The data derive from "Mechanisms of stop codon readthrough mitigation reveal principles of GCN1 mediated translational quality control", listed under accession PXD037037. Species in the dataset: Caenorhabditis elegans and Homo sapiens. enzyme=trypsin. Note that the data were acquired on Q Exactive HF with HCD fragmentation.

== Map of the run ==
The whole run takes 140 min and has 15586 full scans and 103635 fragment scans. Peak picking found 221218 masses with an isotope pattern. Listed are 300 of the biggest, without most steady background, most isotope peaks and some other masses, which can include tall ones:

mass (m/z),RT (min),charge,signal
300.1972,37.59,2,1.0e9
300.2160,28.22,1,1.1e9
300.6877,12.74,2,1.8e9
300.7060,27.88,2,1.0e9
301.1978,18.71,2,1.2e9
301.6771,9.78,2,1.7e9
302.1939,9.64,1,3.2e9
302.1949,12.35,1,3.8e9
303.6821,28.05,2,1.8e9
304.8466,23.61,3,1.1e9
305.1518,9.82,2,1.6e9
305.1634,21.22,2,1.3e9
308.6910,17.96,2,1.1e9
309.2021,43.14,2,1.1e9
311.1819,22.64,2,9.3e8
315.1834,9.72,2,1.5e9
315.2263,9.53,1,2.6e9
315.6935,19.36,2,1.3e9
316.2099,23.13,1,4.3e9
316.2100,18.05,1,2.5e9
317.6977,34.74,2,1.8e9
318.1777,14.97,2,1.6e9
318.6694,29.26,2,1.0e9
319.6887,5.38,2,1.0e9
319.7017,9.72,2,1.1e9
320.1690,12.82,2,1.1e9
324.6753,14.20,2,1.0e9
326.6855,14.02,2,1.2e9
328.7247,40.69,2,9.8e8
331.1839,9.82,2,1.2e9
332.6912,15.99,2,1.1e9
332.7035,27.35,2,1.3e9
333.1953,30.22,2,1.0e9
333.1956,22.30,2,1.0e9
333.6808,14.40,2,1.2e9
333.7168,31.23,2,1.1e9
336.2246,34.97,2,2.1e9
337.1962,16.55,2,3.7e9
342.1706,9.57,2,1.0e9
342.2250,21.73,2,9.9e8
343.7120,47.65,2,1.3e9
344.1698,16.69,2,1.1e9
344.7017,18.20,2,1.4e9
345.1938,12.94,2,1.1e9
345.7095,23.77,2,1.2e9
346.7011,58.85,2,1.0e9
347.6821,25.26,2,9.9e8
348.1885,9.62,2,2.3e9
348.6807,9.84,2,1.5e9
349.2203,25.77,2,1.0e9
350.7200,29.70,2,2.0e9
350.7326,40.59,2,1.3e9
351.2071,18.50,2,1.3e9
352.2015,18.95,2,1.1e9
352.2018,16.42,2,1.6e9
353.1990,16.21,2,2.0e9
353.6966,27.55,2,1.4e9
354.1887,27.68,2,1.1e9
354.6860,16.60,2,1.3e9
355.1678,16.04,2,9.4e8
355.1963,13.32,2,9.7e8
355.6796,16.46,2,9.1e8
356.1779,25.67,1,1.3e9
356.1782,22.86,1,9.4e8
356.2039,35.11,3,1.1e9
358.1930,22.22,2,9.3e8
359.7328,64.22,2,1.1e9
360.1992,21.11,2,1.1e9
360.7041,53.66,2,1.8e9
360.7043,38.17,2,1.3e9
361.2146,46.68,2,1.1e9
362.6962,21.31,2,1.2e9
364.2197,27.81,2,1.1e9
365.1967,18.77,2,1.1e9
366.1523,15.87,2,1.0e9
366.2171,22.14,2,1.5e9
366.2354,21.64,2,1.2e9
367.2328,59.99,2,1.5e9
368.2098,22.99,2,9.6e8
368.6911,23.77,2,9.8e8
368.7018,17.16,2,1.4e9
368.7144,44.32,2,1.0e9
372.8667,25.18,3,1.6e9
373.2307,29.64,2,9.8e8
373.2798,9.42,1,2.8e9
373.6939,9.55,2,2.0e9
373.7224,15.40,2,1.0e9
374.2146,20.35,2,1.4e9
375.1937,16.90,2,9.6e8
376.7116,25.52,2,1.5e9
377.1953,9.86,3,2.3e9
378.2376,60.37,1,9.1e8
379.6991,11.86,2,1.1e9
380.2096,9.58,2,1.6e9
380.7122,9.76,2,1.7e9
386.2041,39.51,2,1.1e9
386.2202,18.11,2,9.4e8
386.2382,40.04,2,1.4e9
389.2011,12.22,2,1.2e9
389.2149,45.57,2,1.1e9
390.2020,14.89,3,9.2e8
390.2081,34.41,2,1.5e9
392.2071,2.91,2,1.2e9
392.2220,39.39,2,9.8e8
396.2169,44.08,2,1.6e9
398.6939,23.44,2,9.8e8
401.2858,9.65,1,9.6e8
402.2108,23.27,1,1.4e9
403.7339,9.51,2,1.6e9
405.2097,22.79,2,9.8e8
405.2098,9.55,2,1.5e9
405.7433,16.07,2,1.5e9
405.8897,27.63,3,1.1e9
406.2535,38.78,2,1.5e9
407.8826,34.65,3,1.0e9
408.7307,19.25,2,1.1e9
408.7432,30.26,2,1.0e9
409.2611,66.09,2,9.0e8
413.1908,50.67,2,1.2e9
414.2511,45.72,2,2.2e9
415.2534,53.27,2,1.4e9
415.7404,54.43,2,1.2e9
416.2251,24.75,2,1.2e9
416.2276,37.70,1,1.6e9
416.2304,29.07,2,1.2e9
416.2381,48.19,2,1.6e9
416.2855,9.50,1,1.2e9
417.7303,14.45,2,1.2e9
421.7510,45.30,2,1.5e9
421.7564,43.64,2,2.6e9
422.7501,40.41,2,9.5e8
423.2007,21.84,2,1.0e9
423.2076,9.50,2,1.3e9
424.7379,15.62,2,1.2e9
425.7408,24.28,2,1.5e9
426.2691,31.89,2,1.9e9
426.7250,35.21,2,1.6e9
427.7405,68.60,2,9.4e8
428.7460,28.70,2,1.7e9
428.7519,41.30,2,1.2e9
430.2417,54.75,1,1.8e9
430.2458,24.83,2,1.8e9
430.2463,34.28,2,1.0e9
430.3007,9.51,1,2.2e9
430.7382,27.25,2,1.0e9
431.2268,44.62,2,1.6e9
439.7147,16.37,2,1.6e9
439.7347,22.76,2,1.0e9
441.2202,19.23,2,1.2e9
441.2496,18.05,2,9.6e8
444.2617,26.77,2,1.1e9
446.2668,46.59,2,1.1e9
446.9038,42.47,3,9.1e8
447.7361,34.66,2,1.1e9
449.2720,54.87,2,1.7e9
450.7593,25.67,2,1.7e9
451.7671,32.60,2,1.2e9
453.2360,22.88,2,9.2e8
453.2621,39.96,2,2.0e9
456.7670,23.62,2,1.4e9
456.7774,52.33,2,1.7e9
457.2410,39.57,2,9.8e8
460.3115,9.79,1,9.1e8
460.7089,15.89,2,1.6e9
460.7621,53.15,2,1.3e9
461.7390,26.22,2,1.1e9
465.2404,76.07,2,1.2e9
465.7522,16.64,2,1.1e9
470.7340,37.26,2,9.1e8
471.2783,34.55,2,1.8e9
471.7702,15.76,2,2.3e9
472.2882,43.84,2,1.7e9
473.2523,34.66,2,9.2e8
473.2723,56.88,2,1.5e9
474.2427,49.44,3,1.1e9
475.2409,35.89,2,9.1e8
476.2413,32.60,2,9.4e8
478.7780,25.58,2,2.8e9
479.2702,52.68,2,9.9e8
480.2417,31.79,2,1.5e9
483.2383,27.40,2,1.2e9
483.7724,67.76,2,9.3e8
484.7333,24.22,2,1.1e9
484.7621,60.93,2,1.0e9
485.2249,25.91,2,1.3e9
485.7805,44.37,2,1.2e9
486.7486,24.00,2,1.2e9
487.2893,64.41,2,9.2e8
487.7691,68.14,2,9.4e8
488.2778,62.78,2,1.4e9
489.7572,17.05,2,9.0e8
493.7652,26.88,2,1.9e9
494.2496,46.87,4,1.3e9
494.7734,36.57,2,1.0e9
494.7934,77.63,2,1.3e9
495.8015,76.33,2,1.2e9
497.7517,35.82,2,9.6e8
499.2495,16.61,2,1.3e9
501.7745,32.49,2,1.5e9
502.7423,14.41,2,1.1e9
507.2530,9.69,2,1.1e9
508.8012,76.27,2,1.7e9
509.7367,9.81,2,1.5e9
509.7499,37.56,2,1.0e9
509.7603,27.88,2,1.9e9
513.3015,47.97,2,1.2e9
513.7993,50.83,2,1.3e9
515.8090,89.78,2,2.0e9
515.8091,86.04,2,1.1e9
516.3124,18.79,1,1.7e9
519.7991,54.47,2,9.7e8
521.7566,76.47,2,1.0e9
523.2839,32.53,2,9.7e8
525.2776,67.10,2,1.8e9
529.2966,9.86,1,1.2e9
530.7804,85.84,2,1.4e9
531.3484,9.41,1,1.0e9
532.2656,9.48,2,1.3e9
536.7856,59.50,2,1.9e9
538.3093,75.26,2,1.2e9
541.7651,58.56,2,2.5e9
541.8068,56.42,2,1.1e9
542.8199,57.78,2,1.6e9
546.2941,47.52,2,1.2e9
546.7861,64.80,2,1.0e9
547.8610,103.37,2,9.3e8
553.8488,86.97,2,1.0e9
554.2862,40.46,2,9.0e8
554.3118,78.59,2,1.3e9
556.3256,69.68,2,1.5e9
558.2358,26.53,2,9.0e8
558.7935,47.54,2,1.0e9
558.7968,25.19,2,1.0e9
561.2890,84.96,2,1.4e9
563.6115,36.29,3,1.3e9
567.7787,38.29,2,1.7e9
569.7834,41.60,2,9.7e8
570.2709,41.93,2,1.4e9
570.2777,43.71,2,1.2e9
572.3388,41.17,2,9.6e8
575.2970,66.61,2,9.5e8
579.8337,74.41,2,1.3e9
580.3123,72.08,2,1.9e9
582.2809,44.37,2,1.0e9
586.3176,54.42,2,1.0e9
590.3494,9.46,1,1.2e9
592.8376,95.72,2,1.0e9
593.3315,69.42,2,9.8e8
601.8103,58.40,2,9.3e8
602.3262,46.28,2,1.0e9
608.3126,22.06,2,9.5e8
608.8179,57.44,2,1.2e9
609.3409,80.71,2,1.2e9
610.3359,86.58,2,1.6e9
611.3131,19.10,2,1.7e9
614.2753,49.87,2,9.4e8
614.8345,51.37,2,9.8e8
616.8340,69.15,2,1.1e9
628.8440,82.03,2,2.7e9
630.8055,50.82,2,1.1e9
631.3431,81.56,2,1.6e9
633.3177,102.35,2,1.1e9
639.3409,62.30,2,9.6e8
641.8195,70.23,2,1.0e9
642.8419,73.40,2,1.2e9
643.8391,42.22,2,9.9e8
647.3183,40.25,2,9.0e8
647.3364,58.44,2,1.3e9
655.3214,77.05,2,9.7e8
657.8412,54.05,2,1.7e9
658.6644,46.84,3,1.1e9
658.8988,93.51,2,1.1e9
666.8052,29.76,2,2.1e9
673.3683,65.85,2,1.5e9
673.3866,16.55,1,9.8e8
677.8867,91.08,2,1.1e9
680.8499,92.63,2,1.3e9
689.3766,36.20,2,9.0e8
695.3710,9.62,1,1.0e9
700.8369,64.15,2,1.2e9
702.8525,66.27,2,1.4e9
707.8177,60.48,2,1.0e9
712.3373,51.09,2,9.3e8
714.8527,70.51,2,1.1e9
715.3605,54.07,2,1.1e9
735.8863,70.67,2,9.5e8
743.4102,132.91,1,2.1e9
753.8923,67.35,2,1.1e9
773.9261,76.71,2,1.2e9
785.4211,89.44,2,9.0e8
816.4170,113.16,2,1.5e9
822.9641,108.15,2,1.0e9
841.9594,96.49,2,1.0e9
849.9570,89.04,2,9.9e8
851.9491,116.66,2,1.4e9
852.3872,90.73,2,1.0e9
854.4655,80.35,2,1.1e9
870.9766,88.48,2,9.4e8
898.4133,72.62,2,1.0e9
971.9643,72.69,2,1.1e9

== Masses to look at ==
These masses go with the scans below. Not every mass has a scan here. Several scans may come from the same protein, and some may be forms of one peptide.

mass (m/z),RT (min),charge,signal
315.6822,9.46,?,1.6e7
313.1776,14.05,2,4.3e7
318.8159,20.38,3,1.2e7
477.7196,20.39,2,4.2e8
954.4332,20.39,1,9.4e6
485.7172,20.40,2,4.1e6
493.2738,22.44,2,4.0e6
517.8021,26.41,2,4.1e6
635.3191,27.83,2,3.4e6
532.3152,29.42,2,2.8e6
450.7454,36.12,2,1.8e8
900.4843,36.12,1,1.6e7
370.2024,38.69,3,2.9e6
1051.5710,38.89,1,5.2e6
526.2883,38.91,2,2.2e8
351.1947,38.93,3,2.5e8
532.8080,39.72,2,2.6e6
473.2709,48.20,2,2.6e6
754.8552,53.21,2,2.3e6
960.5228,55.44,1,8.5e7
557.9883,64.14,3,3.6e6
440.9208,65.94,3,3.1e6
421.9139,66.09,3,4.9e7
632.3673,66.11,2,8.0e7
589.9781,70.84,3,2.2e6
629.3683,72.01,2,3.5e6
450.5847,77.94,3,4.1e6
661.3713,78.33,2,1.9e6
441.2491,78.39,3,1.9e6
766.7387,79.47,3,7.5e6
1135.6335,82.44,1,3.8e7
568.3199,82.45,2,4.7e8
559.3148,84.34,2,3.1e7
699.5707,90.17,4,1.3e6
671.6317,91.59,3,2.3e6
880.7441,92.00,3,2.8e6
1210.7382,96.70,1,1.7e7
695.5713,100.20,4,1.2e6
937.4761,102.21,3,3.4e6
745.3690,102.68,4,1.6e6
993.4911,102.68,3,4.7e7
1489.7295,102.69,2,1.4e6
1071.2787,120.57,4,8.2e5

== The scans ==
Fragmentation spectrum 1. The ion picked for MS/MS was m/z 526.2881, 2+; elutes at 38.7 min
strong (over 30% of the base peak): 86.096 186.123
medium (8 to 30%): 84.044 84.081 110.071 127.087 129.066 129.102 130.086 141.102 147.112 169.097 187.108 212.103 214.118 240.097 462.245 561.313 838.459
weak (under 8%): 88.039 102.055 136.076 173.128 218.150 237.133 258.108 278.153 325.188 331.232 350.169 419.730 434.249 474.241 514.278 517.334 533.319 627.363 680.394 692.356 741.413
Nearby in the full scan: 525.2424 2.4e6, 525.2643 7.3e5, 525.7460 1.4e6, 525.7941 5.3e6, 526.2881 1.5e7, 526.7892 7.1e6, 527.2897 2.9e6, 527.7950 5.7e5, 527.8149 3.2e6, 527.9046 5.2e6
Assignments:
y1 +K: 147.11
y2 +M: 278.15
y4 +HV: 514.28
y5 +L: 627.36
y7 +PN: 838.46
y7^2+: 419.73
b2 +NV: 214.12
y1-H2O: 129.10
y1-NH3: 130.09
a2: 186.12
internal PN: 212.10
internal HV: 237.13
internal PNL: 325.19
internal PNLH: 462.25
internal PNLHV: 561.31
internal PNLHVM: 692.36
Imm-K-NH3: 84.08
Imm-L/I: 86.10
Imm-H: 110.07
Candidates:
#1 NVPNLHVMK, probability 99%

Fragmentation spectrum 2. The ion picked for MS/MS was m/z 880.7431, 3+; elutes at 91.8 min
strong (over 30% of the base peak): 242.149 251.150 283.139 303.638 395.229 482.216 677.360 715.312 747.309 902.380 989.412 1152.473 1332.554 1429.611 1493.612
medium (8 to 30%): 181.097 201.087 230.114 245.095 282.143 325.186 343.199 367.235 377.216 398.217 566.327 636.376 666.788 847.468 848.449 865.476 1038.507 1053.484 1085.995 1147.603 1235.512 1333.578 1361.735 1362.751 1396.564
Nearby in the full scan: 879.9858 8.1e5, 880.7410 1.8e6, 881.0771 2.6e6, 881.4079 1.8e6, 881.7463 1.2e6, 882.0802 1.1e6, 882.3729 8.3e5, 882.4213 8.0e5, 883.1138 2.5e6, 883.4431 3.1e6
Assignments:
y3 +C[Carbamidomethyl]FR: 482.22
y7: 902.38
y8 +S: 989.41
y9 +Y: 1152.47
y11 +PM[Oxidation]: 1396.56
y12 +P: 1493.61
y12^2+: 747.31
b2 +LQ: 242.15
b3 +T: 343.20
b8: 865.48
b11 +PGQ: 1147.60
y10-CH4SO: 1235.51
y12-CH4SO: 1429.61
y12-CH4SO^2+: 715.31
b3-H2O: 325.19
b8-H2O: 847.47
b8-NH3: 848.45
internal QT: 230.11
internal PM[Oxidation]: 245.10
internal PPS: 282.14
internal PGQ: 283.14
internal PPSL: 395.23
Candidates:
#1 LQTQPPSLPGQPPM[Oxidation]YSGTFDC[Carbamidomethyl]FR, probability 90%

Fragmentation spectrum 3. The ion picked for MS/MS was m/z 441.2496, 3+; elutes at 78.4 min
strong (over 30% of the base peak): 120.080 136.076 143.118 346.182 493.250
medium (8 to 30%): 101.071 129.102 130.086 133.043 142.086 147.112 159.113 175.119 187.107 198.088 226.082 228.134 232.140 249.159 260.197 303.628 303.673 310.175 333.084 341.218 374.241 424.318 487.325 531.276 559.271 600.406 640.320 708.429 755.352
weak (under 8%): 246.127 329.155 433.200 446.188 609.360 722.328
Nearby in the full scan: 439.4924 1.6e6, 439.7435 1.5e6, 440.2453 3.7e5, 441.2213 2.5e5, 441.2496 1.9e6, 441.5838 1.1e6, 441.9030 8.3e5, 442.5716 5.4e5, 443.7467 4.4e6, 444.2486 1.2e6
Assignments:
y1 +K: 147.11
y2 +L: 260.20
y3 +N: 374.24
y4 +I: 487.33
y5 +I: 600.41
b4: 446.19
b5 +I: 559.27
b6 +Y: 722.33
y1-H2O: 129.10
y1-NH3: 130.09
a1: 159.11
a5: 531.28
internal IIN: 341.22
Imm-Y: 136.08
Candidates:
#1 K[Carboxymethyl]SDGIYIINLK, probability 75%
#2 none of these, probability 25%

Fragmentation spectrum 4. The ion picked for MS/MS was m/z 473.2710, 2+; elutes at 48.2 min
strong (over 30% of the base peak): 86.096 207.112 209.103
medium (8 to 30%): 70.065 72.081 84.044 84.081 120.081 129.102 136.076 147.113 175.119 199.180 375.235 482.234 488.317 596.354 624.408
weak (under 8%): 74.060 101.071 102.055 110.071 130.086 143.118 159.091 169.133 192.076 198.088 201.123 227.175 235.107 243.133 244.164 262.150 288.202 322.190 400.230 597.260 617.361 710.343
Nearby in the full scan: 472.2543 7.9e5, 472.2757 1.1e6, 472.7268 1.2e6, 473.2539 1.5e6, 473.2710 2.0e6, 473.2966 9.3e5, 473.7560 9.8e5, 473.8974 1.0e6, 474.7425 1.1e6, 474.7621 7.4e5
Assignments:
y1 +R: 175.12
y2 +S: 262.15
y3 +I: 375.24
y4 +I: 488.32
y5 +E: 617.36
b2-H2O: 198.09
a1: 101.07
Imm-E-H2O: 84.04
Imm-L/I: 86.10
Imm-E: 102.06
Candidates:
#1 QSLEIISR, probability 60%
#2 QTVLESIR, probability 35%
The evidence is split between these peptides.

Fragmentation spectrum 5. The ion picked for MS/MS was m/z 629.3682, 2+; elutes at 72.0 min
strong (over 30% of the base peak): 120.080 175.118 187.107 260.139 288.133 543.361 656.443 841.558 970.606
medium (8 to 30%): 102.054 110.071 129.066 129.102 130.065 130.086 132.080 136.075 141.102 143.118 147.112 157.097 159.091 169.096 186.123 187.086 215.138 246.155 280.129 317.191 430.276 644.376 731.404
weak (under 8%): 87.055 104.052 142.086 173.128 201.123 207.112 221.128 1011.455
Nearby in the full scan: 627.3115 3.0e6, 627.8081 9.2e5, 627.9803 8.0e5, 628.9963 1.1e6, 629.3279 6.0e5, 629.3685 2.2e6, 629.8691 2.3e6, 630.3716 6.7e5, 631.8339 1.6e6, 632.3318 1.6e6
Assignments:
y1 +R: 175.12
y2 +A: 246.16
y3 +A: 317.19
y4 +L: 430.28
y5 +L: 543.36
y6 +L: 656.44
y7 +K[Carbamidomethyl]: 841.56
y8 +E: 970.61
b2 +TW: 288.13
a2: 260.14
Imm-E: 102.05
Imm-W: 159.09
Candidates:
#1 TWEK[Carbamidomethyl]LLLAAR, probability 90%

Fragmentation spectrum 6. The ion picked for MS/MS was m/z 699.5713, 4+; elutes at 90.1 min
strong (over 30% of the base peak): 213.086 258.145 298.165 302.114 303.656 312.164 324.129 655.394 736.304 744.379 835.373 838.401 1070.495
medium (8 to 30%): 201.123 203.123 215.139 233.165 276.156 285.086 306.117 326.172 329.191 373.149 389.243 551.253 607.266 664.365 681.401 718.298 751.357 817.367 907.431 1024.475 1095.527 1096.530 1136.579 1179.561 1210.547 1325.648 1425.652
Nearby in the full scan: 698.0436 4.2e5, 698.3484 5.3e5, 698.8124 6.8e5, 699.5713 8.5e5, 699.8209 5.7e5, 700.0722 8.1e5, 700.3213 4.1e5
Assignments:
y2 +EK: 276.16
y3 +I: 389.24
y6 +PEE: 744.38
y10: 1325.65
y14^2+: 907.43
b2 +EH[Carbamidomethyl]: 324.13
b4 +PW: 607.27
b5 +E: 736.30
b6 +V: 835.37
y2-H2O: 258.15
b2-H2O: 306.12
b5-H2O: 718.30
b6-H2O: 817.37
internal PDL: 326.17
Candidates:
#1 EH[Carbamidomethyl]PWEVM[Oxidation]PDLYFYRDPEEIEK, probability 20%
#2 [Carbamidomethyl]-EHPWEVM[Oxidation]PDLYFYRDPEEIEK, probability 20%
#3 none of these, probability 60%
These differ only in where the modification sits.

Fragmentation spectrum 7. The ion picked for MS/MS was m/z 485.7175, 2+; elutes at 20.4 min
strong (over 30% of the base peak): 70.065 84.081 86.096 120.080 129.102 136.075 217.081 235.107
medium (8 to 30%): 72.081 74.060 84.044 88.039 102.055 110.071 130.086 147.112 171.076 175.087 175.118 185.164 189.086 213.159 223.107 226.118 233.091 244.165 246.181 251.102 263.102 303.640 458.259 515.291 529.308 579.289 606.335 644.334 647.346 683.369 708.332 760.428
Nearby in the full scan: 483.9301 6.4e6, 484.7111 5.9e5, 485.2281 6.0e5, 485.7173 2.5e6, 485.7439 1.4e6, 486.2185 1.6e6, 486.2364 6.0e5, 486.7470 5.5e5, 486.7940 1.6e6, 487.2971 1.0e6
Assignments:
y1 +K: 147.11
y4 +EM[Oxidation]R: 579.29
y5 +E: 708.33
b2 +DF: 263.10
y1-H2O: 129.10
y1-NH3: 130.09
y4-CH4SO: 515.29
y5-CH4SO: 644.33
a1: 88.04
a2: 235.11
Imm-E-H2O: 84.04
Imm-K-NH3: 84.08
Imm-E: 102.06
Imm-F: 120.08
Candidates:
#1 DFEEM[Oxidation]RK, probability 90%

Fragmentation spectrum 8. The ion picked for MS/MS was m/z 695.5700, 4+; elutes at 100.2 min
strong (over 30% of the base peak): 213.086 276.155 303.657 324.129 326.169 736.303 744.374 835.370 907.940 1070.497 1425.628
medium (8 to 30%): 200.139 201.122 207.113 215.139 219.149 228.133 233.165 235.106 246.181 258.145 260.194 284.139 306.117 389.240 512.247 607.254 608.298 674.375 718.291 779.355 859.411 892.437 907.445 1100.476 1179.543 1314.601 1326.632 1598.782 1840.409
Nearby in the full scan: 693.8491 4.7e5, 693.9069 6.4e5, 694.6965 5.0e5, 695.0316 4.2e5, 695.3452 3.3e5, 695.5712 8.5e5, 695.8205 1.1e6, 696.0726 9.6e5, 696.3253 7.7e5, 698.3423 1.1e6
Assignments:
y2 +EK: 276.16
y3 +I: 389.24
y6 +PEE: 744.37
y7 +D: 859.41
b2 +[Carbamidomethyl]-EH: 324.13
b4 +PW: 607.25
b5 +E: 736.30
b6 +V: 835.37
y2-H2O: 258.15
b2-H2O: 306.12
b5-H2O: 718.29
internal PD: 213.09
internal PW: 284.14
internal PDL: 326.17
internal PWEV: 512.25
Candidates:
#1 [Carbamidomethyl]-EHPWEVMPDLYFYRDPEEIEK, probability 25%
#2 EH[Carbamidomethyl]PWEVMPDLYFYRDPEEIEK, probability 10%
#3 none of these, probability 65%
These differ only in where the modification sits.

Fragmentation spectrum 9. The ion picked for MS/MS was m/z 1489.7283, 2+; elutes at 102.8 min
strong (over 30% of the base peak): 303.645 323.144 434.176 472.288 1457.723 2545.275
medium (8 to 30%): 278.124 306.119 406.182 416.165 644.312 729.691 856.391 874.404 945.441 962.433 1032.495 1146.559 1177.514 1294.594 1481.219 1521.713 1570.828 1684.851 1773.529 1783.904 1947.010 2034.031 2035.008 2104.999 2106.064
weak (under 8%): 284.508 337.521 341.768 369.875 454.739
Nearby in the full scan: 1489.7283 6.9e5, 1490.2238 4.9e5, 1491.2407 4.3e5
Assignments:
y4: 472.29
y8: 962.43
y10 +AL: 1146.56
y13 +PTI: 1457.72
y14 +L: 1570.83
y15 +N: 1684.85
y16 +V: 1783.90
y17 +Y: 1947.01
y18 +S: 2034.03
y23: 2545.28
b3 +AD[Dehydrated]H: 306.12
b4 +Q: 434.18
b6 +PL: 644.31
b8 +TE: 874.40
b9 +A: 945.44
b10 +S: 1032.50
b12 +YV: 1294.59
b14 +NL: 1521.71
b4-H2O: 416.17
b8-H2O: 856.39
b11-H2O: 1177.51
a3: 278.12
a4: 406.18
precursor-NH3^2+: 1481.22
Candidates:
#1 AD[Dehydrated]HQPLTEASYVNLPTIALC[Carbamidomethyl]NTDSPLR, probability 85%
#2 none of these, probability 15%

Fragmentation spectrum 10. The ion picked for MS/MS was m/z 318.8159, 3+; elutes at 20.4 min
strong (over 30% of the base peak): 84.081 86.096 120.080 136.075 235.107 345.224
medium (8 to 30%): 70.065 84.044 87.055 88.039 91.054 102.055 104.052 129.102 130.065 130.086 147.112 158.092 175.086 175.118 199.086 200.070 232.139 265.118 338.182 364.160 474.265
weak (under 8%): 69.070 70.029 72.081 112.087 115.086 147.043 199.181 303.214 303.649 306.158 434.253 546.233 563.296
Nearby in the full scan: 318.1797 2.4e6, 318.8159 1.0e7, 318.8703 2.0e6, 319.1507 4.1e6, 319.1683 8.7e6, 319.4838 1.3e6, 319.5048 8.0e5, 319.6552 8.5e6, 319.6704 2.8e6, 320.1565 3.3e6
Assignments:
y1 +K: 147.11
y2 +R: 303.21
y3 +M: 434.25
y4 +E: 563.30
y1-H2O: 129.10
y1-NH3: 130.09
a1: 88.04
a2: 235.11
internal EEMR: 546.23
Imm-E-H2O: 84.04
Imm-K-NH3: 84.08
Imm-E: 102.06
Imm-M: 104.05
Imm-R-NH3: 112.09
Imm-F: 120.08
Candidates:
#1 DFEEMRK, probability 98%

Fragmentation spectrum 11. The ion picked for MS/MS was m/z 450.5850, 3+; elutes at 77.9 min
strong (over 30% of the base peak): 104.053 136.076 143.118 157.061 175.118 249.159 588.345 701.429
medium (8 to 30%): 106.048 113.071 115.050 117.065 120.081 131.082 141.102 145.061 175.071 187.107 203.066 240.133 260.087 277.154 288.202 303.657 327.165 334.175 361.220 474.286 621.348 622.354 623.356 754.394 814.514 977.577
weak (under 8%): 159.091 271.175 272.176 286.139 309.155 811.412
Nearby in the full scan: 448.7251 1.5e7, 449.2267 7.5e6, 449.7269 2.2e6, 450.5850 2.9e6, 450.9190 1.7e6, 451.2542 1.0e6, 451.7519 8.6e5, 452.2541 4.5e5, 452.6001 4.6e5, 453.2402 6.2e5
Assignments:
y1 +R: 175.12
y2 +K[Carboxymethyl]: 361.22
y4 +NL: 588.35
y5 +I: 701.43
y6 +I: 814.51
y7 +Y: 977.58
b2 +SD: 203.07
b3 +G: 260.09
a2: 175.07
internal IY-CO: 249.16
internal IY: 277.15
internal DGI: 286.14
internal GIY: 334.18
Imm-Y: 136.08
Candidates:
#1 SDGIYIINLK[Carboxymethyl]R, probability 75%
#2 none of these, probability 25%

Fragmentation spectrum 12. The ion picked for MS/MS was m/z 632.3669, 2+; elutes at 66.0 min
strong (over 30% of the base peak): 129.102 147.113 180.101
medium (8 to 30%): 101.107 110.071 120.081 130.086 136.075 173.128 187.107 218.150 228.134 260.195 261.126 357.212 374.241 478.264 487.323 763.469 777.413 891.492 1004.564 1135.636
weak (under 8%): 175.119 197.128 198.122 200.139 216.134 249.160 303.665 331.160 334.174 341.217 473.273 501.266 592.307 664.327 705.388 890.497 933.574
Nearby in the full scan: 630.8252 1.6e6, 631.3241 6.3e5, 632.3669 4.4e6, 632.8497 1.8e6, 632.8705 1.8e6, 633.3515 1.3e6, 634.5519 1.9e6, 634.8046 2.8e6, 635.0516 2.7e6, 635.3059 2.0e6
Assignments:
y1 +K: 147.11
y2 +L: 260.20
y3 +N: 374.24
y4 +I: 487.32
y6 +YI: 763.47
y8 +GI: 933.57
y10 +SD: 1135.64
b2 +KS: 216.13
b3 +D: 331.16
b5 +GI: 501.27
b6 +Y: 664.33
b7 +I: 777.41
b8 +I: 890.50
y1-H2O: 129.10
y1-NH3: 130.09
y3-NH3: 357.21
b2-H2O: 198.12
a1: 101.11
a5: 473.27
internal IN-CO: 200.14
internal IN: 228.13
internal GIY: 334.17
internal IIN: 341.22
Imm-Y: 136.08
Candidates:
#1 KSDGIYIINLK, probability 99%

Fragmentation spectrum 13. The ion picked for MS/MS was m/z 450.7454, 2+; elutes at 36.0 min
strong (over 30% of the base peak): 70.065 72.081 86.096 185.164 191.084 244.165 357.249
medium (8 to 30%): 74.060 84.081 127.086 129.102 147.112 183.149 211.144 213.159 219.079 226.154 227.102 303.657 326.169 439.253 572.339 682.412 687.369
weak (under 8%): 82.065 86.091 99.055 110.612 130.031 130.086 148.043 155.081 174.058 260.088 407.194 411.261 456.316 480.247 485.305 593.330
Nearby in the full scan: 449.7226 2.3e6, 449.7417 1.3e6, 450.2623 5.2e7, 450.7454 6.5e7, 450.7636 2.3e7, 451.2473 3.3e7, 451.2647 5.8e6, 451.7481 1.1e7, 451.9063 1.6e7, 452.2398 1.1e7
Assignments:
y1 +K: 147.11
y2 +P: 244.17
y3 +L: 357.25
y4 +V: 456.32
y6 +PE: 682.41
b2 +M[Oxidation]A: 219.08
y1-H2O: 129.10
y1-NH3: 130.09
y2-H2O: 226.15
b2-CH4SO: 155.08
b5-CH4SO: 480.25
b6-CH4SO: 593.33
a2: 191.08
internal LP-CO: 183.15
internal VL-CO: 185.16
internal LP: 211.14
internal VL: 213.16
internal PE: 227.10
internal PEV: 326.17
internal PEVL: 439.25
Imm-P: 70.07
Imm-V: 72.08
Imm-K-NH3: 84.08
Imm-L/I: 86.10
Candidates:
#1 M[Oxidation]APEVLPK, probability 99%

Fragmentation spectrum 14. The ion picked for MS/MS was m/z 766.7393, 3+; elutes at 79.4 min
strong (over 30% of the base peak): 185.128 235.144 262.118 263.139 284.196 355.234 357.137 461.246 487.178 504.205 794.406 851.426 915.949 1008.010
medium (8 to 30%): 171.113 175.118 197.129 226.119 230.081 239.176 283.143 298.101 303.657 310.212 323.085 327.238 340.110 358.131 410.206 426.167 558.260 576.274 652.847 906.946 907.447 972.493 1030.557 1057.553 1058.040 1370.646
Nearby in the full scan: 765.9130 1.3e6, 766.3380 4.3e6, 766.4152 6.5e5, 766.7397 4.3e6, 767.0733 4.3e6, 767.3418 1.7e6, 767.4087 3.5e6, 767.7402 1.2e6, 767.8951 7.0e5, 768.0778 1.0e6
Assignments:
y1 +R: 175.12
y4 +TGQ: 461.25
y5 +N[Deamidated]: 576.27
y7^2+ +SR: 410.21
y12^2+: 652.85
y15^2+ +PAD: 794.41
y16^2+ +N: 851.43
y17^2+ +E: 915.95
y18^2+ +I: 972.49
y19^2+ +A: 1008.01
y20^2+ +V: 1057.55
b2 +AI: 185.13
b3 +V: 284.20
b4 +A: 355.23
y5-H2O: 558.26
y17-H2O^2+: 906.95
a4: 327.24
internal VA: 171.11
y17-H2O^2+ M+1: 907.45
Candidates:
#1 AIVAIENPADVSVISSRN[Deamidated]TGQR, probability 90%
#2 AIVAIENPADVSVISSRNTGQ[Deamidated]R, probability 5%
These differ only in where the modification sits.

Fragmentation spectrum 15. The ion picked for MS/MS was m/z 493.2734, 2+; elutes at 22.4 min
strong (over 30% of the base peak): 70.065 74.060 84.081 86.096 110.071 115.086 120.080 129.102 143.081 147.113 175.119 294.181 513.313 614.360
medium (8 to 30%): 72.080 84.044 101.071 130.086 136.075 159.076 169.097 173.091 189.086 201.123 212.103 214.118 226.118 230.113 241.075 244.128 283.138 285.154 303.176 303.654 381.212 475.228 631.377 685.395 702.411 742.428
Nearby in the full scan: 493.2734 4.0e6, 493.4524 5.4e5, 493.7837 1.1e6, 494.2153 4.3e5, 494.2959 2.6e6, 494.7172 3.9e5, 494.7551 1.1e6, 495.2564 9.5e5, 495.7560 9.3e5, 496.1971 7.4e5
Assignments:
y1 +R: 175.12
y3 +AG: 303.18
y5 +PI: 513.31
y6 +T: 614.36
y7 +A: 685.40
b2 +AA: 143.08
b3 +T: 244.13
b3-H2O: 226.12
b4-H2O: 283.14
a2: 115.09
internal TG: 159.08
internal AT: 173.09
internal ATG-H2O: 212.10
internal ATG: 230.11
Imm-P: 70.07
Imm-T: 74.06
Imm-L/I: 86.10
Candidates:
#1 AATGATPIAGR, probability 99%

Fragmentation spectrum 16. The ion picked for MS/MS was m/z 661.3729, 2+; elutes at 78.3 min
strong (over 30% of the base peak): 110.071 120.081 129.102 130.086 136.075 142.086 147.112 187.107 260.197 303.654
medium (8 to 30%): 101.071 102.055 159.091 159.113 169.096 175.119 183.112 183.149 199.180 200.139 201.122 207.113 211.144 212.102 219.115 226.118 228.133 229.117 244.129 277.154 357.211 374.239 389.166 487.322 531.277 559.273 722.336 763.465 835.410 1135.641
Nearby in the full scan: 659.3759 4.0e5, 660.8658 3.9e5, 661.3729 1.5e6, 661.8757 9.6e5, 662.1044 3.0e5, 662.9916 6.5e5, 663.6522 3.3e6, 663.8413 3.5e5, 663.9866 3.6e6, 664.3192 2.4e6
Against scan 12, the neutral mass is about 58.01 Da heavier. The peaks in common include that scan's y1, y2, y3, y4, y6 and y10. Shifted by that mass: scan 12's b3 to 389.17, b5 to 559.27, b6 to 722.34, b7 to 835.41.
Assignments:
y1 +K: 147.11
y2 +L: 260.20
y3 +N: 374.24
y4 +I: 487.32
y6 +YI: 763.47
y10: 1135.64
b3 +K[Carboxymethyl]SD: 389.17
b5 +GI: 559.27
b6 +Y: 722.34
b7 +I: 835.41
y1-H2O: 129.10
y1-NH3: 130.09
y3-NH3: 357.21
a1: 159.11
a5: 531.28
Imm-Y: 136.08
Candidates:
#1 K[Carboxymethyl]SDGIYIINLK, probability 75%
#2 none of these, probability 25%

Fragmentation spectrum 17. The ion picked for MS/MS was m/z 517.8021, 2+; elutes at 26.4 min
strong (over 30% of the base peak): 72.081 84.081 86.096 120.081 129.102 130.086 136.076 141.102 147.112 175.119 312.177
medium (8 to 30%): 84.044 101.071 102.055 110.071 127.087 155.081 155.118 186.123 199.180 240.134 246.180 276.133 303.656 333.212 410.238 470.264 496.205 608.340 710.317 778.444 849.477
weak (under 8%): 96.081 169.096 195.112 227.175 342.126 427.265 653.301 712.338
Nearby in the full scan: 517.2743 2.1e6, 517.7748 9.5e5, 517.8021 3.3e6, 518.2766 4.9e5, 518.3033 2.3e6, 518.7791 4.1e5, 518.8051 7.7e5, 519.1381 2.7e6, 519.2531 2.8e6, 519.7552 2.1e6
Assignments:
y1 +K: 147.11
y2 +V: 246.18
y3 +S: 333.21
y5 +FQ: 608.34
y7 +GI: 778.44
y8 +A: 849.48
b4: 427.27
y1-H2O: 129.10
y1-NH3: 130.09
b2-NH3: 240.13
b4-NH3: 410.24
Imm-V: 72.08
Imm-Q-NH3: 84.04
Imm-K-NH3: 84.08
Imm-L/I: 86.10
Imm-Q: 101.07
Imm-F: 120.08
Candidates:
#1 K[Carbamidomethyl]AGIFQSVK, probability 75%
#2 [Carbamidomethyl]-KAGIFQSVK, probability 15%
These differ only in where the modification sits.

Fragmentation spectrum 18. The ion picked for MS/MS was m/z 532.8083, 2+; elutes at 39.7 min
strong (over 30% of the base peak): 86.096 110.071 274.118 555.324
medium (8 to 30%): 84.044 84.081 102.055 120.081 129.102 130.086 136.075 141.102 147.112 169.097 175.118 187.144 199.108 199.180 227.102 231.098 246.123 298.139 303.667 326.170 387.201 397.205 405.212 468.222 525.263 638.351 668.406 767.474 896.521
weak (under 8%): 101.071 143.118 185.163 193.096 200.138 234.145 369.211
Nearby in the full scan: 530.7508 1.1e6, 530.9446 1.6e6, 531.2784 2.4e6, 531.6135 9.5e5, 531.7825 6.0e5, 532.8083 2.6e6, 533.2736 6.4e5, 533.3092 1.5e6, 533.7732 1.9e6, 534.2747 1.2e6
Assignments:
y1 +R: 175.12
y4 +PK[Carboxymethyl]P: 555.32
y5 +L: 668.41
y6 +V: 767.47
y7 +E: 896.52
b2 +AP: 169.10
b3 +E: 298.14
b4 +V: 397.21
a2: 141.10
a4: 369.21
internal PEV: 326.17
Imm-E-H2O: 84.04
Imm-L/I: 86.10
Imm-E: 102.06
Candidates:
#1 APEVLPK[Carboxymethyl]PR, probability 70%
#2 none of these, probability 30%

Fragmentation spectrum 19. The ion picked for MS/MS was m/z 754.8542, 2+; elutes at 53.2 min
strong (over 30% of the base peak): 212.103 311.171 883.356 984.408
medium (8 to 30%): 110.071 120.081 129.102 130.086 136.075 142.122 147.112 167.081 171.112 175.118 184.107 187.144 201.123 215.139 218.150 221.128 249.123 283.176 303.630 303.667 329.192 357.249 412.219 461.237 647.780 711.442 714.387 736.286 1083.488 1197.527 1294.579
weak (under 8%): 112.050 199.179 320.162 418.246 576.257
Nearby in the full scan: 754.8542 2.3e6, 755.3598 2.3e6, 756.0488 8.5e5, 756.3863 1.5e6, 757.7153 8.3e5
Assignments:
y1 +K: 147.11
y2 +A: 218.15
y4 +EN: 461.24
y5 +D: 576.26
y6 +C[Carbamidomethyl]: 736.29
y7 +F: 883.36
y8 +T: 984.41
y9 +V: 1083.49
y10 +N: 1197.53
y11 +P: 1294.58
y11^2+: 647.78
b2 +IT: 215.14
y1-H2O: 129.10
y1-NH3: 130.09
y2-NH3: 201.12
a2: 187.14
internal PN-CO: 184.11
internal PN: 212.10
internal TF-CO: 221.13
internal TF: 249.12
internal PNV: 311.17
internal TPNV: 412.22
Imm-F: 120.08
Candidates:
#1 ITPNVTFC[Carbamidomethyl]DENAK, probability 99%

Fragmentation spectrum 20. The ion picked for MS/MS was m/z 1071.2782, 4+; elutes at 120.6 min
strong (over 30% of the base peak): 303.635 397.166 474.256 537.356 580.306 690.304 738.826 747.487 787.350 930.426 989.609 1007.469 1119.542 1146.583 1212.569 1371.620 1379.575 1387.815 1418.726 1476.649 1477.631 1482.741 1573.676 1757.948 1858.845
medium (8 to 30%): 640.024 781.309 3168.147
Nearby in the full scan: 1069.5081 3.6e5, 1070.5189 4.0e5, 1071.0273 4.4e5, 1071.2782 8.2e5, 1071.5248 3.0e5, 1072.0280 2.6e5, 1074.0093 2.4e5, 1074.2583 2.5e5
Assignments:
y4: 580.31
y11: 1379.58
y11^2+: 690.30
y12 +P: 1476.65
y12^2+: 738.83
y13 +P: 1573.68
y13^2+: 787.35
y16 +PST: 1858.85
b5: 537.36
b7 +PL: 747.49
b9 +LE: 989.61
b13: 1387.82
Candidates:
#1 RPAVLPLLELVGESGNNTSTDGSLPSTPPPAEEEEDELYR selected as M+3, probability 55%
#2 none of these, probability 45%

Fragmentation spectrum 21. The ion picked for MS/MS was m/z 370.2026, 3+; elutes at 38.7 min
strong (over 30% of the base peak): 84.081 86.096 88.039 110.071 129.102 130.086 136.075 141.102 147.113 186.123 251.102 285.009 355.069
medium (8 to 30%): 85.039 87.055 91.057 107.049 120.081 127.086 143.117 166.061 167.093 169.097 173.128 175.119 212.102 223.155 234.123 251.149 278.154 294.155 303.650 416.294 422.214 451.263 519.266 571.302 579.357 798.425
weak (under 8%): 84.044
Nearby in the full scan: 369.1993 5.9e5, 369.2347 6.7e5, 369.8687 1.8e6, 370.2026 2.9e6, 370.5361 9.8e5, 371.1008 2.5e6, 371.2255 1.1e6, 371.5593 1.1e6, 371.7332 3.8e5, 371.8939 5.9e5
Against scan 1, this peptide measures about 57.02 Da heavier. Recurring here: scan 1's y1 and y2. Moved by the same mass: scan 1's y4 to 571.30.
Assignments:
y1 +K: 147.11
y2 +M: 278.15
y4 +H[Carbamidomethyl]V: 571.30
y6 +NL: 798.43
y1-H2O: 129.10
y1-NH3: 130.09
a1: 87.06
a2: 186.12
internal NLH[Carbamidomethyl]: 422.21
internal PNLH[Carbamidomethyl]: 519.27
Imm-K-NH3: 84.08
Imm-L/I: 86.10
Imm-H: 110.07
Candidates:
#1 NVPNLH[Carbamidomethyl]VMK, probability 70%
#2 none of these, probability 30%

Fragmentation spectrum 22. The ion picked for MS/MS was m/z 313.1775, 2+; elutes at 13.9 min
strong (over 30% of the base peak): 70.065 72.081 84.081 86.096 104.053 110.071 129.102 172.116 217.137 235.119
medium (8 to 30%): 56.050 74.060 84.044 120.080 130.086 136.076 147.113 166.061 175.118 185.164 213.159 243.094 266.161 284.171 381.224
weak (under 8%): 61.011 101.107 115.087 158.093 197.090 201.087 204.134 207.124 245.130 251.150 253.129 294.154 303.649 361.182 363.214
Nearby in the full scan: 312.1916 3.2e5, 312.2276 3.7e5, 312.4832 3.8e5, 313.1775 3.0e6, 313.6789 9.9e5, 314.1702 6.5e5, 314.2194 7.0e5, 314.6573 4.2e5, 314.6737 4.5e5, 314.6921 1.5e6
Assignments: no assignments
Candidates: no peptide assigned

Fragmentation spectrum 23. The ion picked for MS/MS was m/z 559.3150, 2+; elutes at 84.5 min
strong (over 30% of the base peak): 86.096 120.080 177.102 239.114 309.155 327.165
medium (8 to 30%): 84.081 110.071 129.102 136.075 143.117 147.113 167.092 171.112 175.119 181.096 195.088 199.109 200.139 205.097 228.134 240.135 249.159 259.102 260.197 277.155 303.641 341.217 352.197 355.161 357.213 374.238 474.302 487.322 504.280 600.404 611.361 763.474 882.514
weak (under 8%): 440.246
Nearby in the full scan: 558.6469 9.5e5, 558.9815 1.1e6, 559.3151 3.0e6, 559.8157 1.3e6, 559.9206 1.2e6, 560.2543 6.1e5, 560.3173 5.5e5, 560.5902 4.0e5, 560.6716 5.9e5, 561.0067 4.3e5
Relative to scan 12, the neutral mass is about 146.10 Da lighter. The peaks in common include scan 12's y1, y2, y3, y4 and y6. Shifted by that mass: scan 12's b5 to 355.16 (b4 here).
Assignments:
y1 +K: 147.11
y2 +L: 260.20
y3 +N: 374.24
y4 +I: 487.32
y5 +I: 600.40
y6 +Y: 763.47
b4: 355.16
y1-H2O: 129.10
y3-NH3: 357.21
a4: 327.17
internal IIN: 341.22
internal YIIN: 504.28
Imm-K-NH3: 84.08
Imm-L/I: 86.10
Imm-Y: 136.08
Candidates:
#1 SD[Dehydrated]GIYIINLK, probability 70%
#2 S[Dehydrated]DGIYIINLK, probability 15%
#3 none of these, probability 15%
These differ only in where the modification sits.

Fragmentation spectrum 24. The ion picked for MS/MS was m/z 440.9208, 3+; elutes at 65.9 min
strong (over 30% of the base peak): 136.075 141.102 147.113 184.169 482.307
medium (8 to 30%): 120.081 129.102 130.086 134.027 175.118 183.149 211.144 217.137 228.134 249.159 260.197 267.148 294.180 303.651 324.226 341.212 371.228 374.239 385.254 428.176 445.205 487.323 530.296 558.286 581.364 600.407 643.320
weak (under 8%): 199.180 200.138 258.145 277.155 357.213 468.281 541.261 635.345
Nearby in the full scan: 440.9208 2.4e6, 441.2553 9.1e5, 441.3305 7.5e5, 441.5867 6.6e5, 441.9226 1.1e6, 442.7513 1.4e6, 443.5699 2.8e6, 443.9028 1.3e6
Assignments:
y1 +K: 147.11
y2 +L: 260.20
y3 +N: 374.24
y4 +I: 487.32
y5 +I: 600.41
b4: 445.21
b5 +I: 558.29
y1-H2O: 129.10
y1-NH3: 130.09
y3-NH3: 357.21
b4-NH3: 428.18
b5-NH3: 541.26
a5: 530.30
Imm-Y: 136.08
Candidates:
#1 K[Carbamidomethyl]SDGIYIINLK, probability 40%
#2 [Carbamidomethyl]-KSDGIYIINLK, probability 30%
#3 none of these, probability 30%
These differ only in where the modification sits.

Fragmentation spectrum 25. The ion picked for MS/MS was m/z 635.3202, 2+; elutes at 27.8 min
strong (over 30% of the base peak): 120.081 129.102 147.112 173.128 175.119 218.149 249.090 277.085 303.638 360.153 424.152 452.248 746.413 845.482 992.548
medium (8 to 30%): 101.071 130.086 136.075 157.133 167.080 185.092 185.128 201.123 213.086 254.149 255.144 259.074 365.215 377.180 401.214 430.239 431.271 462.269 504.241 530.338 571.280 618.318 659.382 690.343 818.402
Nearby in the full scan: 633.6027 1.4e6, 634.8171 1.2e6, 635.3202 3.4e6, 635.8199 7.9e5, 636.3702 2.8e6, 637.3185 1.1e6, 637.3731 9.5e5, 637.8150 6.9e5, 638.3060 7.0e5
Assignments:
y1 +K: 147.11
y3 +QR: 431.27
y4 +V: 530.34
y5 +E: 659.38
y6 +S: 746.41
y7 +V: 845.48
y8 +F: 992.55
b2 +M[Oxidation]E: 277.09
b3 +F: 424.15
y1-H2O: 129.10
y1-NH3: 130.09
b2-CH4SO: 213.09
b2-H2O: 259.07
b3-CH4SO: 360.15
a2: 249.09
Imm-Q: 101.07
Imm-F: 120.08
Candidates:
#1 M[Oxidation]EFVSEVQRK selected as M+1, probability 99%

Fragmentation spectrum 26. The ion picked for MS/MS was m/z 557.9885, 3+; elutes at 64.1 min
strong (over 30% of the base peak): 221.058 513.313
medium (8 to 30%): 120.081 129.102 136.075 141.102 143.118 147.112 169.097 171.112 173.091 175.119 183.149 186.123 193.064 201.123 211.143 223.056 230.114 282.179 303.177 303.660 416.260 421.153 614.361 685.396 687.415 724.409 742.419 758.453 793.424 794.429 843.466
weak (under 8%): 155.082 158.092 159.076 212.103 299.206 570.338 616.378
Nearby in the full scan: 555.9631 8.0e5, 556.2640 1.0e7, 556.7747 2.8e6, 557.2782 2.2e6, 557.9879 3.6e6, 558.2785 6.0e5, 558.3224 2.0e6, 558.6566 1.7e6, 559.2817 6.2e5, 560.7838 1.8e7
Compared with scan 15, the neutral mass is about 686.41 Da heavier. Shared peaks include scan 15's y1, y3, y5, y6 and y7.
Assignments:
y1 +R: 175.12
y3 +AG: 303.18
y4 +I: 416.26
y5 +P: 513.31
y6 +T: 614.36
y7 +A: 685.40
y8 +G: 742.42
y9 +T: 843.47
b2 +AV: 171.11
b5 +LK[Carbamidomethyl]F: 616.38
b6 +A: 687.42
b7 +A: 758.45
y1-NH3: 158.09
y8-H2O: 724.41
a2: 143.12
internal AT-H2O: 155.08
internal TG: 159.08
internal AT: 173.09
internal PI-CO: 183.15
internal PI: 211.14
internal ATG-H2O: 212.10
internal ATG: 230.11
internal PIA: 282.18
internal LK[Carbamidomethyl]: 299.21
Imm-F: 120.08
Candidates:
#1 AVLK[Carbamidomethyl]FAAATGATPIAGR, probability 70%
#2 none of these, probability 30%

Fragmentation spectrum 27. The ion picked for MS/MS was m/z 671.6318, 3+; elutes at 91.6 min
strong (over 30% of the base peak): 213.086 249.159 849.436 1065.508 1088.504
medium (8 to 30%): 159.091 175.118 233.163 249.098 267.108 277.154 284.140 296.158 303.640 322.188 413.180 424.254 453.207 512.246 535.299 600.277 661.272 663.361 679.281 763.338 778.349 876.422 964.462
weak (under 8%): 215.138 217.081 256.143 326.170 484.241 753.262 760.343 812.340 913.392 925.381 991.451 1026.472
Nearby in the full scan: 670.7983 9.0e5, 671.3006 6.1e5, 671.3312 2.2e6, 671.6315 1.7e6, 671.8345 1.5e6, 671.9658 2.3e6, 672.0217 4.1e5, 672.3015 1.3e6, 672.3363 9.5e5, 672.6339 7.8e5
Assignments:
y3 +YRD: 453.21
y4 +F: 600.28
y5 +Y: 763.34
y6 +L: 876.42
y7 +D: 991.45
y8 +P: 1088.50
b2 +EH: 267.11
b5 +PWE: 679.28
b6 +V: 778.35
b7 +M[Oxidation]: 925.38
b2-H2O: 249.10
b5-H2O: 661.27
b6-H2O: 760.34
internal PDL: 326.17
internal PWE: 413.18
internal PWEV: 512.25
Imm-W: 159.09
Candidates:
#1 EHPWEVM[Oxidation]PDLYFYRD, probability 99%

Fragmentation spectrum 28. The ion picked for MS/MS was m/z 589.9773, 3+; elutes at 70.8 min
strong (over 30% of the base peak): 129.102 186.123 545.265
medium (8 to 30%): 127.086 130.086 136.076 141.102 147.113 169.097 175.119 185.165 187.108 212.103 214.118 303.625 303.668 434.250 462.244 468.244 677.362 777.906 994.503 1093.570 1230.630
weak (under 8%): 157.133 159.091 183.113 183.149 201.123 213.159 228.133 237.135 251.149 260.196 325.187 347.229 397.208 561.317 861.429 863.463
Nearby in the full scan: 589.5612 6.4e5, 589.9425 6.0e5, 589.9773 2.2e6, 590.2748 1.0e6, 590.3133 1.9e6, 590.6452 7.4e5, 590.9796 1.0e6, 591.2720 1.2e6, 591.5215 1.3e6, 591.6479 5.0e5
Against scan 1, the neutral mass is about 716.35 Da heavier. Shared peaks include scan 1's b2 and y1. Shifted by that mass, divided by the ion's charge: scan 1's y2 to 994.50 (y8 here), y4 to 1230.63 (y10 here), y7^2+ to 777.91 (y13^2+ here).
Assignments:
y1 +K: 147.11
y2 +L: 260.20
y3 +S: 347.23
y5^2+ +MQ: 303.67
y6 +A: 677.36
y7 +K[Carboxymethyl]: 863.46
y8 +M: 994.50
y9 +V: 1093.57
y10 +H: 1230.63
y13^2+ +PNL: 777.91
b2 +NV: 214.12
y1-H2O: 129.10
y1-NH3: 130.09
a2: 186.12
internal SL-H2O: 183.11
internal SL: 201.12
internal PN: 212.10
internal NL: 228.13
internal HV: 237.14
internal LH: 251.15
internal PNL: 325.19
internal PNLH: 462.24
internal PNLHV: 561.32
Candidates:
#1 NVPNLHVMK[Carboxymethyl]AMQSLK, probability 75%
#2 none of these, probability 25%

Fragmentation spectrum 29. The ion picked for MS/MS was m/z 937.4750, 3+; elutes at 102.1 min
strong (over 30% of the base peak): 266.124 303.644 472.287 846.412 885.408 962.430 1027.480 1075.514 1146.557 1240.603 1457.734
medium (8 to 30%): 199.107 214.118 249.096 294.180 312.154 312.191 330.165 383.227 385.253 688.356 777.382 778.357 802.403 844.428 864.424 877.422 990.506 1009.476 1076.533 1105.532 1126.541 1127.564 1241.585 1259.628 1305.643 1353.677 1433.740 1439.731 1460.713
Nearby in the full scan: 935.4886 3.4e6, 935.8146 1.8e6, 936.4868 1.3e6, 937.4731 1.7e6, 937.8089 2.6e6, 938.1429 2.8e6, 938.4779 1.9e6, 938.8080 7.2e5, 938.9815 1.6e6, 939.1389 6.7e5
Relative to scan 9, this peptide measures about 168.04 Da lighter. Shared peaks include that scan's y4, y8, y10 and y13. Shifted by that mass: scan 9's b12 to 1126.54 (b10 here), b14 to 1353.68 (b12 here).
Assignments:
y3 +PLR: 385.25
y4 +S: 472.29
y6 +TD: 688.36
y7 +N: 802.40
y8 +C[Carbamidomethyl]: 962.43
y9 +L: 1075.51
y10 +A: 1146.56
y11 +I: 1259.63
y13 +PT: 1457.73
b2 +HQ: 266.12
b7: 777.38
b8 +S: 864.42
b9 +Y: 1027.48
b10 +V: 1126.54
b11 +N: 1240.60
b12 +L: 1353.68
y13-H2O: 1439.73
b2-NH3: 249.10
b8-H2O: 846.41
b9-H2O: 1009.48
internal PT: 199.11
internal VN: 214.12
internal PLT-H2O: 294.18
internal PLT: 312.19
internal PTIA: 383.23
Candidates:
#1 HQPLTEASYVNLPTIALC[Carbamidomethyl]NTDSPLR, probability 99%

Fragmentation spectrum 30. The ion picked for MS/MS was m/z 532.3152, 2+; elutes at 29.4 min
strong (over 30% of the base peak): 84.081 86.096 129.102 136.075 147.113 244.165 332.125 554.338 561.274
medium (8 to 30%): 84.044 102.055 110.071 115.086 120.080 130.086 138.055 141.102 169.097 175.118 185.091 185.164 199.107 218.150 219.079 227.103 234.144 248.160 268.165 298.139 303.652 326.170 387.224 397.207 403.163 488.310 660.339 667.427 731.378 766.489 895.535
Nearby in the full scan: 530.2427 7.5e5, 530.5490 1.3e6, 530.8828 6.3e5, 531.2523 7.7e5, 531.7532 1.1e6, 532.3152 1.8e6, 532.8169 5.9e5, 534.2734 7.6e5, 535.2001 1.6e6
Assignments:
y1 +R: 175.12
y4 +PK[Carbamidomethyl]P: 554.34
y5 +L: 667.43
y6 +V: 766.49
y7 +E: 895.54
b2 +AP: 169.10
b3 +E: 298.14
b4 +V: 397.21
a2: 141.10
internal PEV: 326.17
Imm-E-H2O: 84.04
Imm-L/I: 86.10
Imm-E: 102.06
Candidates:
#1 APEVLPK[Carbamidomethyl]PR, probability 70%
#2 none of these, probability 30%

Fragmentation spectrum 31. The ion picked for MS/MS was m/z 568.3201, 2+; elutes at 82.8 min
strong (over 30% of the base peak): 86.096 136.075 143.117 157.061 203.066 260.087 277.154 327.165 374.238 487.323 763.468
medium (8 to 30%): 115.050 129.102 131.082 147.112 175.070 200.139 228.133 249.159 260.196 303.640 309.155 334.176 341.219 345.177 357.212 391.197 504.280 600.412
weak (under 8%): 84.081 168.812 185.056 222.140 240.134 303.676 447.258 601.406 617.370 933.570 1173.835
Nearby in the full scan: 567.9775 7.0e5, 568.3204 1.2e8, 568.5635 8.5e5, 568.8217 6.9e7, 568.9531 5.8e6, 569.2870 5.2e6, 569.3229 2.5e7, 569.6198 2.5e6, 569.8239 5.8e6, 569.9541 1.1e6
Relative to scan 12, this peptide measures about 128.09 Da lighter. Shared peaks include that scan's y1, y2, y3, y4, y6 and y8. Shifted by that mass: that scan's b3 to 203.07 (b2 here).
Assignments:
y1 +K: 147.11
y2 +L: 260.20
y3 +N: 374.24
y4 +I: 487.32
y5 +I: 600.41
y6 +Y: 763.47
y8 +GI: 933.57
b2 +SD: 203.07
b3 +G: 260.09
y1-H2O: 129.10
y3-NH3: 357.21
b2-H2O: 185.06
a2: 175.07
internal IN-CO: 200.14
internal IN: 228.13
internal IY-CO: 249.16
internal IY: 277.15
internal GIY: 334.18
internal IIN: 341.22
internal GIYI: 447.26
internal YIIN: 504.28
Imm-K-NH3: 84.08
Imm-L/I: 86.10
Imm-Y: 136.08
Candidates:
#1 SDGIYIINLK, probability 99%

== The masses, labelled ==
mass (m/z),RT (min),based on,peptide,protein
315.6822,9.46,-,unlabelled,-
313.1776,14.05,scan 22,unlabelled,-
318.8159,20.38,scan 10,DFEEMRK,COX6C
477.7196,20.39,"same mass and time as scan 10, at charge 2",DFEEMRK,COX6C
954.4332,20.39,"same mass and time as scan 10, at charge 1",DFEEMRK,COX6C
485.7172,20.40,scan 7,DFEEM[Oxidation]RK,COX6C
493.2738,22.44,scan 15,AATGATPIAGR,RPSA (or a close relative)
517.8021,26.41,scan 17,K[Carbamidomethyl]AGIFQSVK (site uncertain),COX6C
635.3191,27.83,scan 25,M[Oxidation]EFVSEVQRK selected as M+1,MRPS26
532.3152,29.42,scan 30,APEVLPK[Carbamidomethyl]PR (uncertain),"COX6C, if the peptide is right"
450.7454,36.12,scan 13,M[Oxidation]APEVLPK,COX6C
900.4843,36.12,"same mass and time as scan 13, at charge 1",M[Oxidation]APEVLPK,COX6C
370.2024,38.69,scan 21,NVPNLH[Carbamidomethyl]VMK (uncertain),"RPS10 (or a close relative), if the peptide is right"
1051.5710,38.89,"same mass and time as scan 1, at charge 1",NVPNLHVMK,RPS10 (or a close relative)
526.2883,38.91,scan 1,NVPNLHVMK,RPS10 (or a close relative)
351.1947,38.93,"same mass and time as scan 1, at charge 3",NVPNLHVMK,RPS10 (or a close relative)
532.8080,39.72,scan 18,APEVLPK[Carboxymethyl]PR (uncertain),"COX6C, if the peptide is right"
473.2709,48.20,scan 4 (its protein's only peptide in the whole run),QSLEIISR (uncertain),"MCL1, if the peptide is right (rests on one peptide)"
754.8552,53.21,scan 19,ITPNVTFC[Carbamidomethyl]DENAK,TEFM
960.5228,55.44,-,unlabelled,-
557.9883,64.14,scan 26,AVLK[Carbamidomethyl]FAAATGATPIAGR (uncertain),"RPSA (or a close relative), if the peptide is right"
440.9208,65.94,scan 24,K[Carbamidomethyl]SDGIYIINLK (only a guess),"RPSA (or a close relative), if the peptide is right"
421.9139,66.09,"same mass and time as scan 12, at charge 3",KSDGIYIINLK,RPSA (or a close relative)
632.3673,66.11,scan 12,KSDGIYIINLK,RPSA (or a close relative)
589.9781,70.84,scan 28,NVPNLHVMK[Carboxymethyl]AMQSLK (uncertain),"RPS10 (or a close relative), if the peptide is right"
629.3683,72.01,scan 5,TWEK[Carbamidomethyl]LLLAAR,RPSA (or a close relative)
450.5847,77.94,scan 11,SDGIYIINLK[Carboxymethyl]R (uncertain),"RPSA (or a close relative), if the peptide is right"
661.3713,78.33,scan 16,K[Carboxymethyl]SDGIYIINLK (uncertain),"RPSA (or a close relative), if the peptide is right"
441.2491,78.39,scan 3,K[Carboxymethyl]SDGIYIINLK (uncertain),"RPSA (or a close relative), if the peptide is right"
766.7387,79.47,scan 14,AIVAIENPADVSVISSRN[Deamidated]TGQR (site uncertain),RPSA (or a close relative)
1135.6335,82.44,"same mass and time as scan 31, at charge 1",SDGIYIINLK,RPSA (or a close relative)
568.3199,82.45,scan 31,SDGIYIINLK,RPSA (or a close relative)
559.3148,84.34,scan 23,SD[Dehydrated]GIYIINLK (site uncertain),RPSA (or a close relative)
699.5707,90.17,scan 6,EH[Carbamidomethyl]PWEVM[Oxidation]PDLYFYRDPEEIEK (only a guess),"RPSA (or a close relative), if the peptide is right"
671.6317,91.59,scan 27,EHPWEVM[Oxidation]PDLYFYRD,RPSA (or a close relative)
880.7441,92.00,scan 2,LQTQPPSLPGQPPM[Oxidation]YSGTFDC[Carbamidomethyl]FR,SLC25A20
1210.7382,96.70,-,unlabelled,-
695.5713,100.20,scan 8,[Carbamidomethyl]-EHPWEVMPDLYFYRDPEEIEK (only a guess),"RPSA (or a close relative), if the peptide is right"
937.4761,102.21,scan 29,HQPLTEASYVNLPTIALC[Carbamidomethyl]NTDSPLR,RPSA (or a close relative)
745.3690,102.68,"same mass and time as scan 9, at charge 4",AD[Dehydrated]HQPLTEASYVNLPTIALC[Carbamidomethyl]NTDSPLR,RPSA (or a close relative)
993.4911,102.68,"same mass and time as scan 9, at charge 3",AD[Dehydrated]HQPLTEASYVNLPTIALC[Carbamidomethyl]NTDSPLR,RPSA (or a close relative)
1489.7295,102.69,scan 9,AD[Dehydrated]HQPLTEASYVNLPTIALC[Carbamidomethyl]NTDSPLR,RPSA (or a close relative)
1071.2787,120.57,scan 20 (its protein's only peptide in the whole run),RPAVLPLLELVGESGNNTSTDGSLPSTPPPAEEEEDELYR selected as M+3 (uncertain),"MCL1, if the peptide is right (rests on one peptide)"

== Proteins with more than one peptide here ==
- Scans 5, 9, 12, 14, 15, 23, 27, 29 and 31: 8 peptides of Small ribosomal subunit protein uS2 (RPSA, P08865, Homo sapiens). These scans cover residues 42-52, 54-85, 92-102, 129-155 and 192-206 of its 295 residues. Each could also come from a close relative. Scans 3, 6, 8, 11, 16, 24 and 26 may belong here too.
- Scans 7, 10, 13 and 17: 3 peptides of Cytochrome c oxidase subunit 6C (COX6C, P09669, Homo sapiens). These scans cover residues 1-8 and 61-75 of its 75 residues. Scans 18 and 30 may belong here too.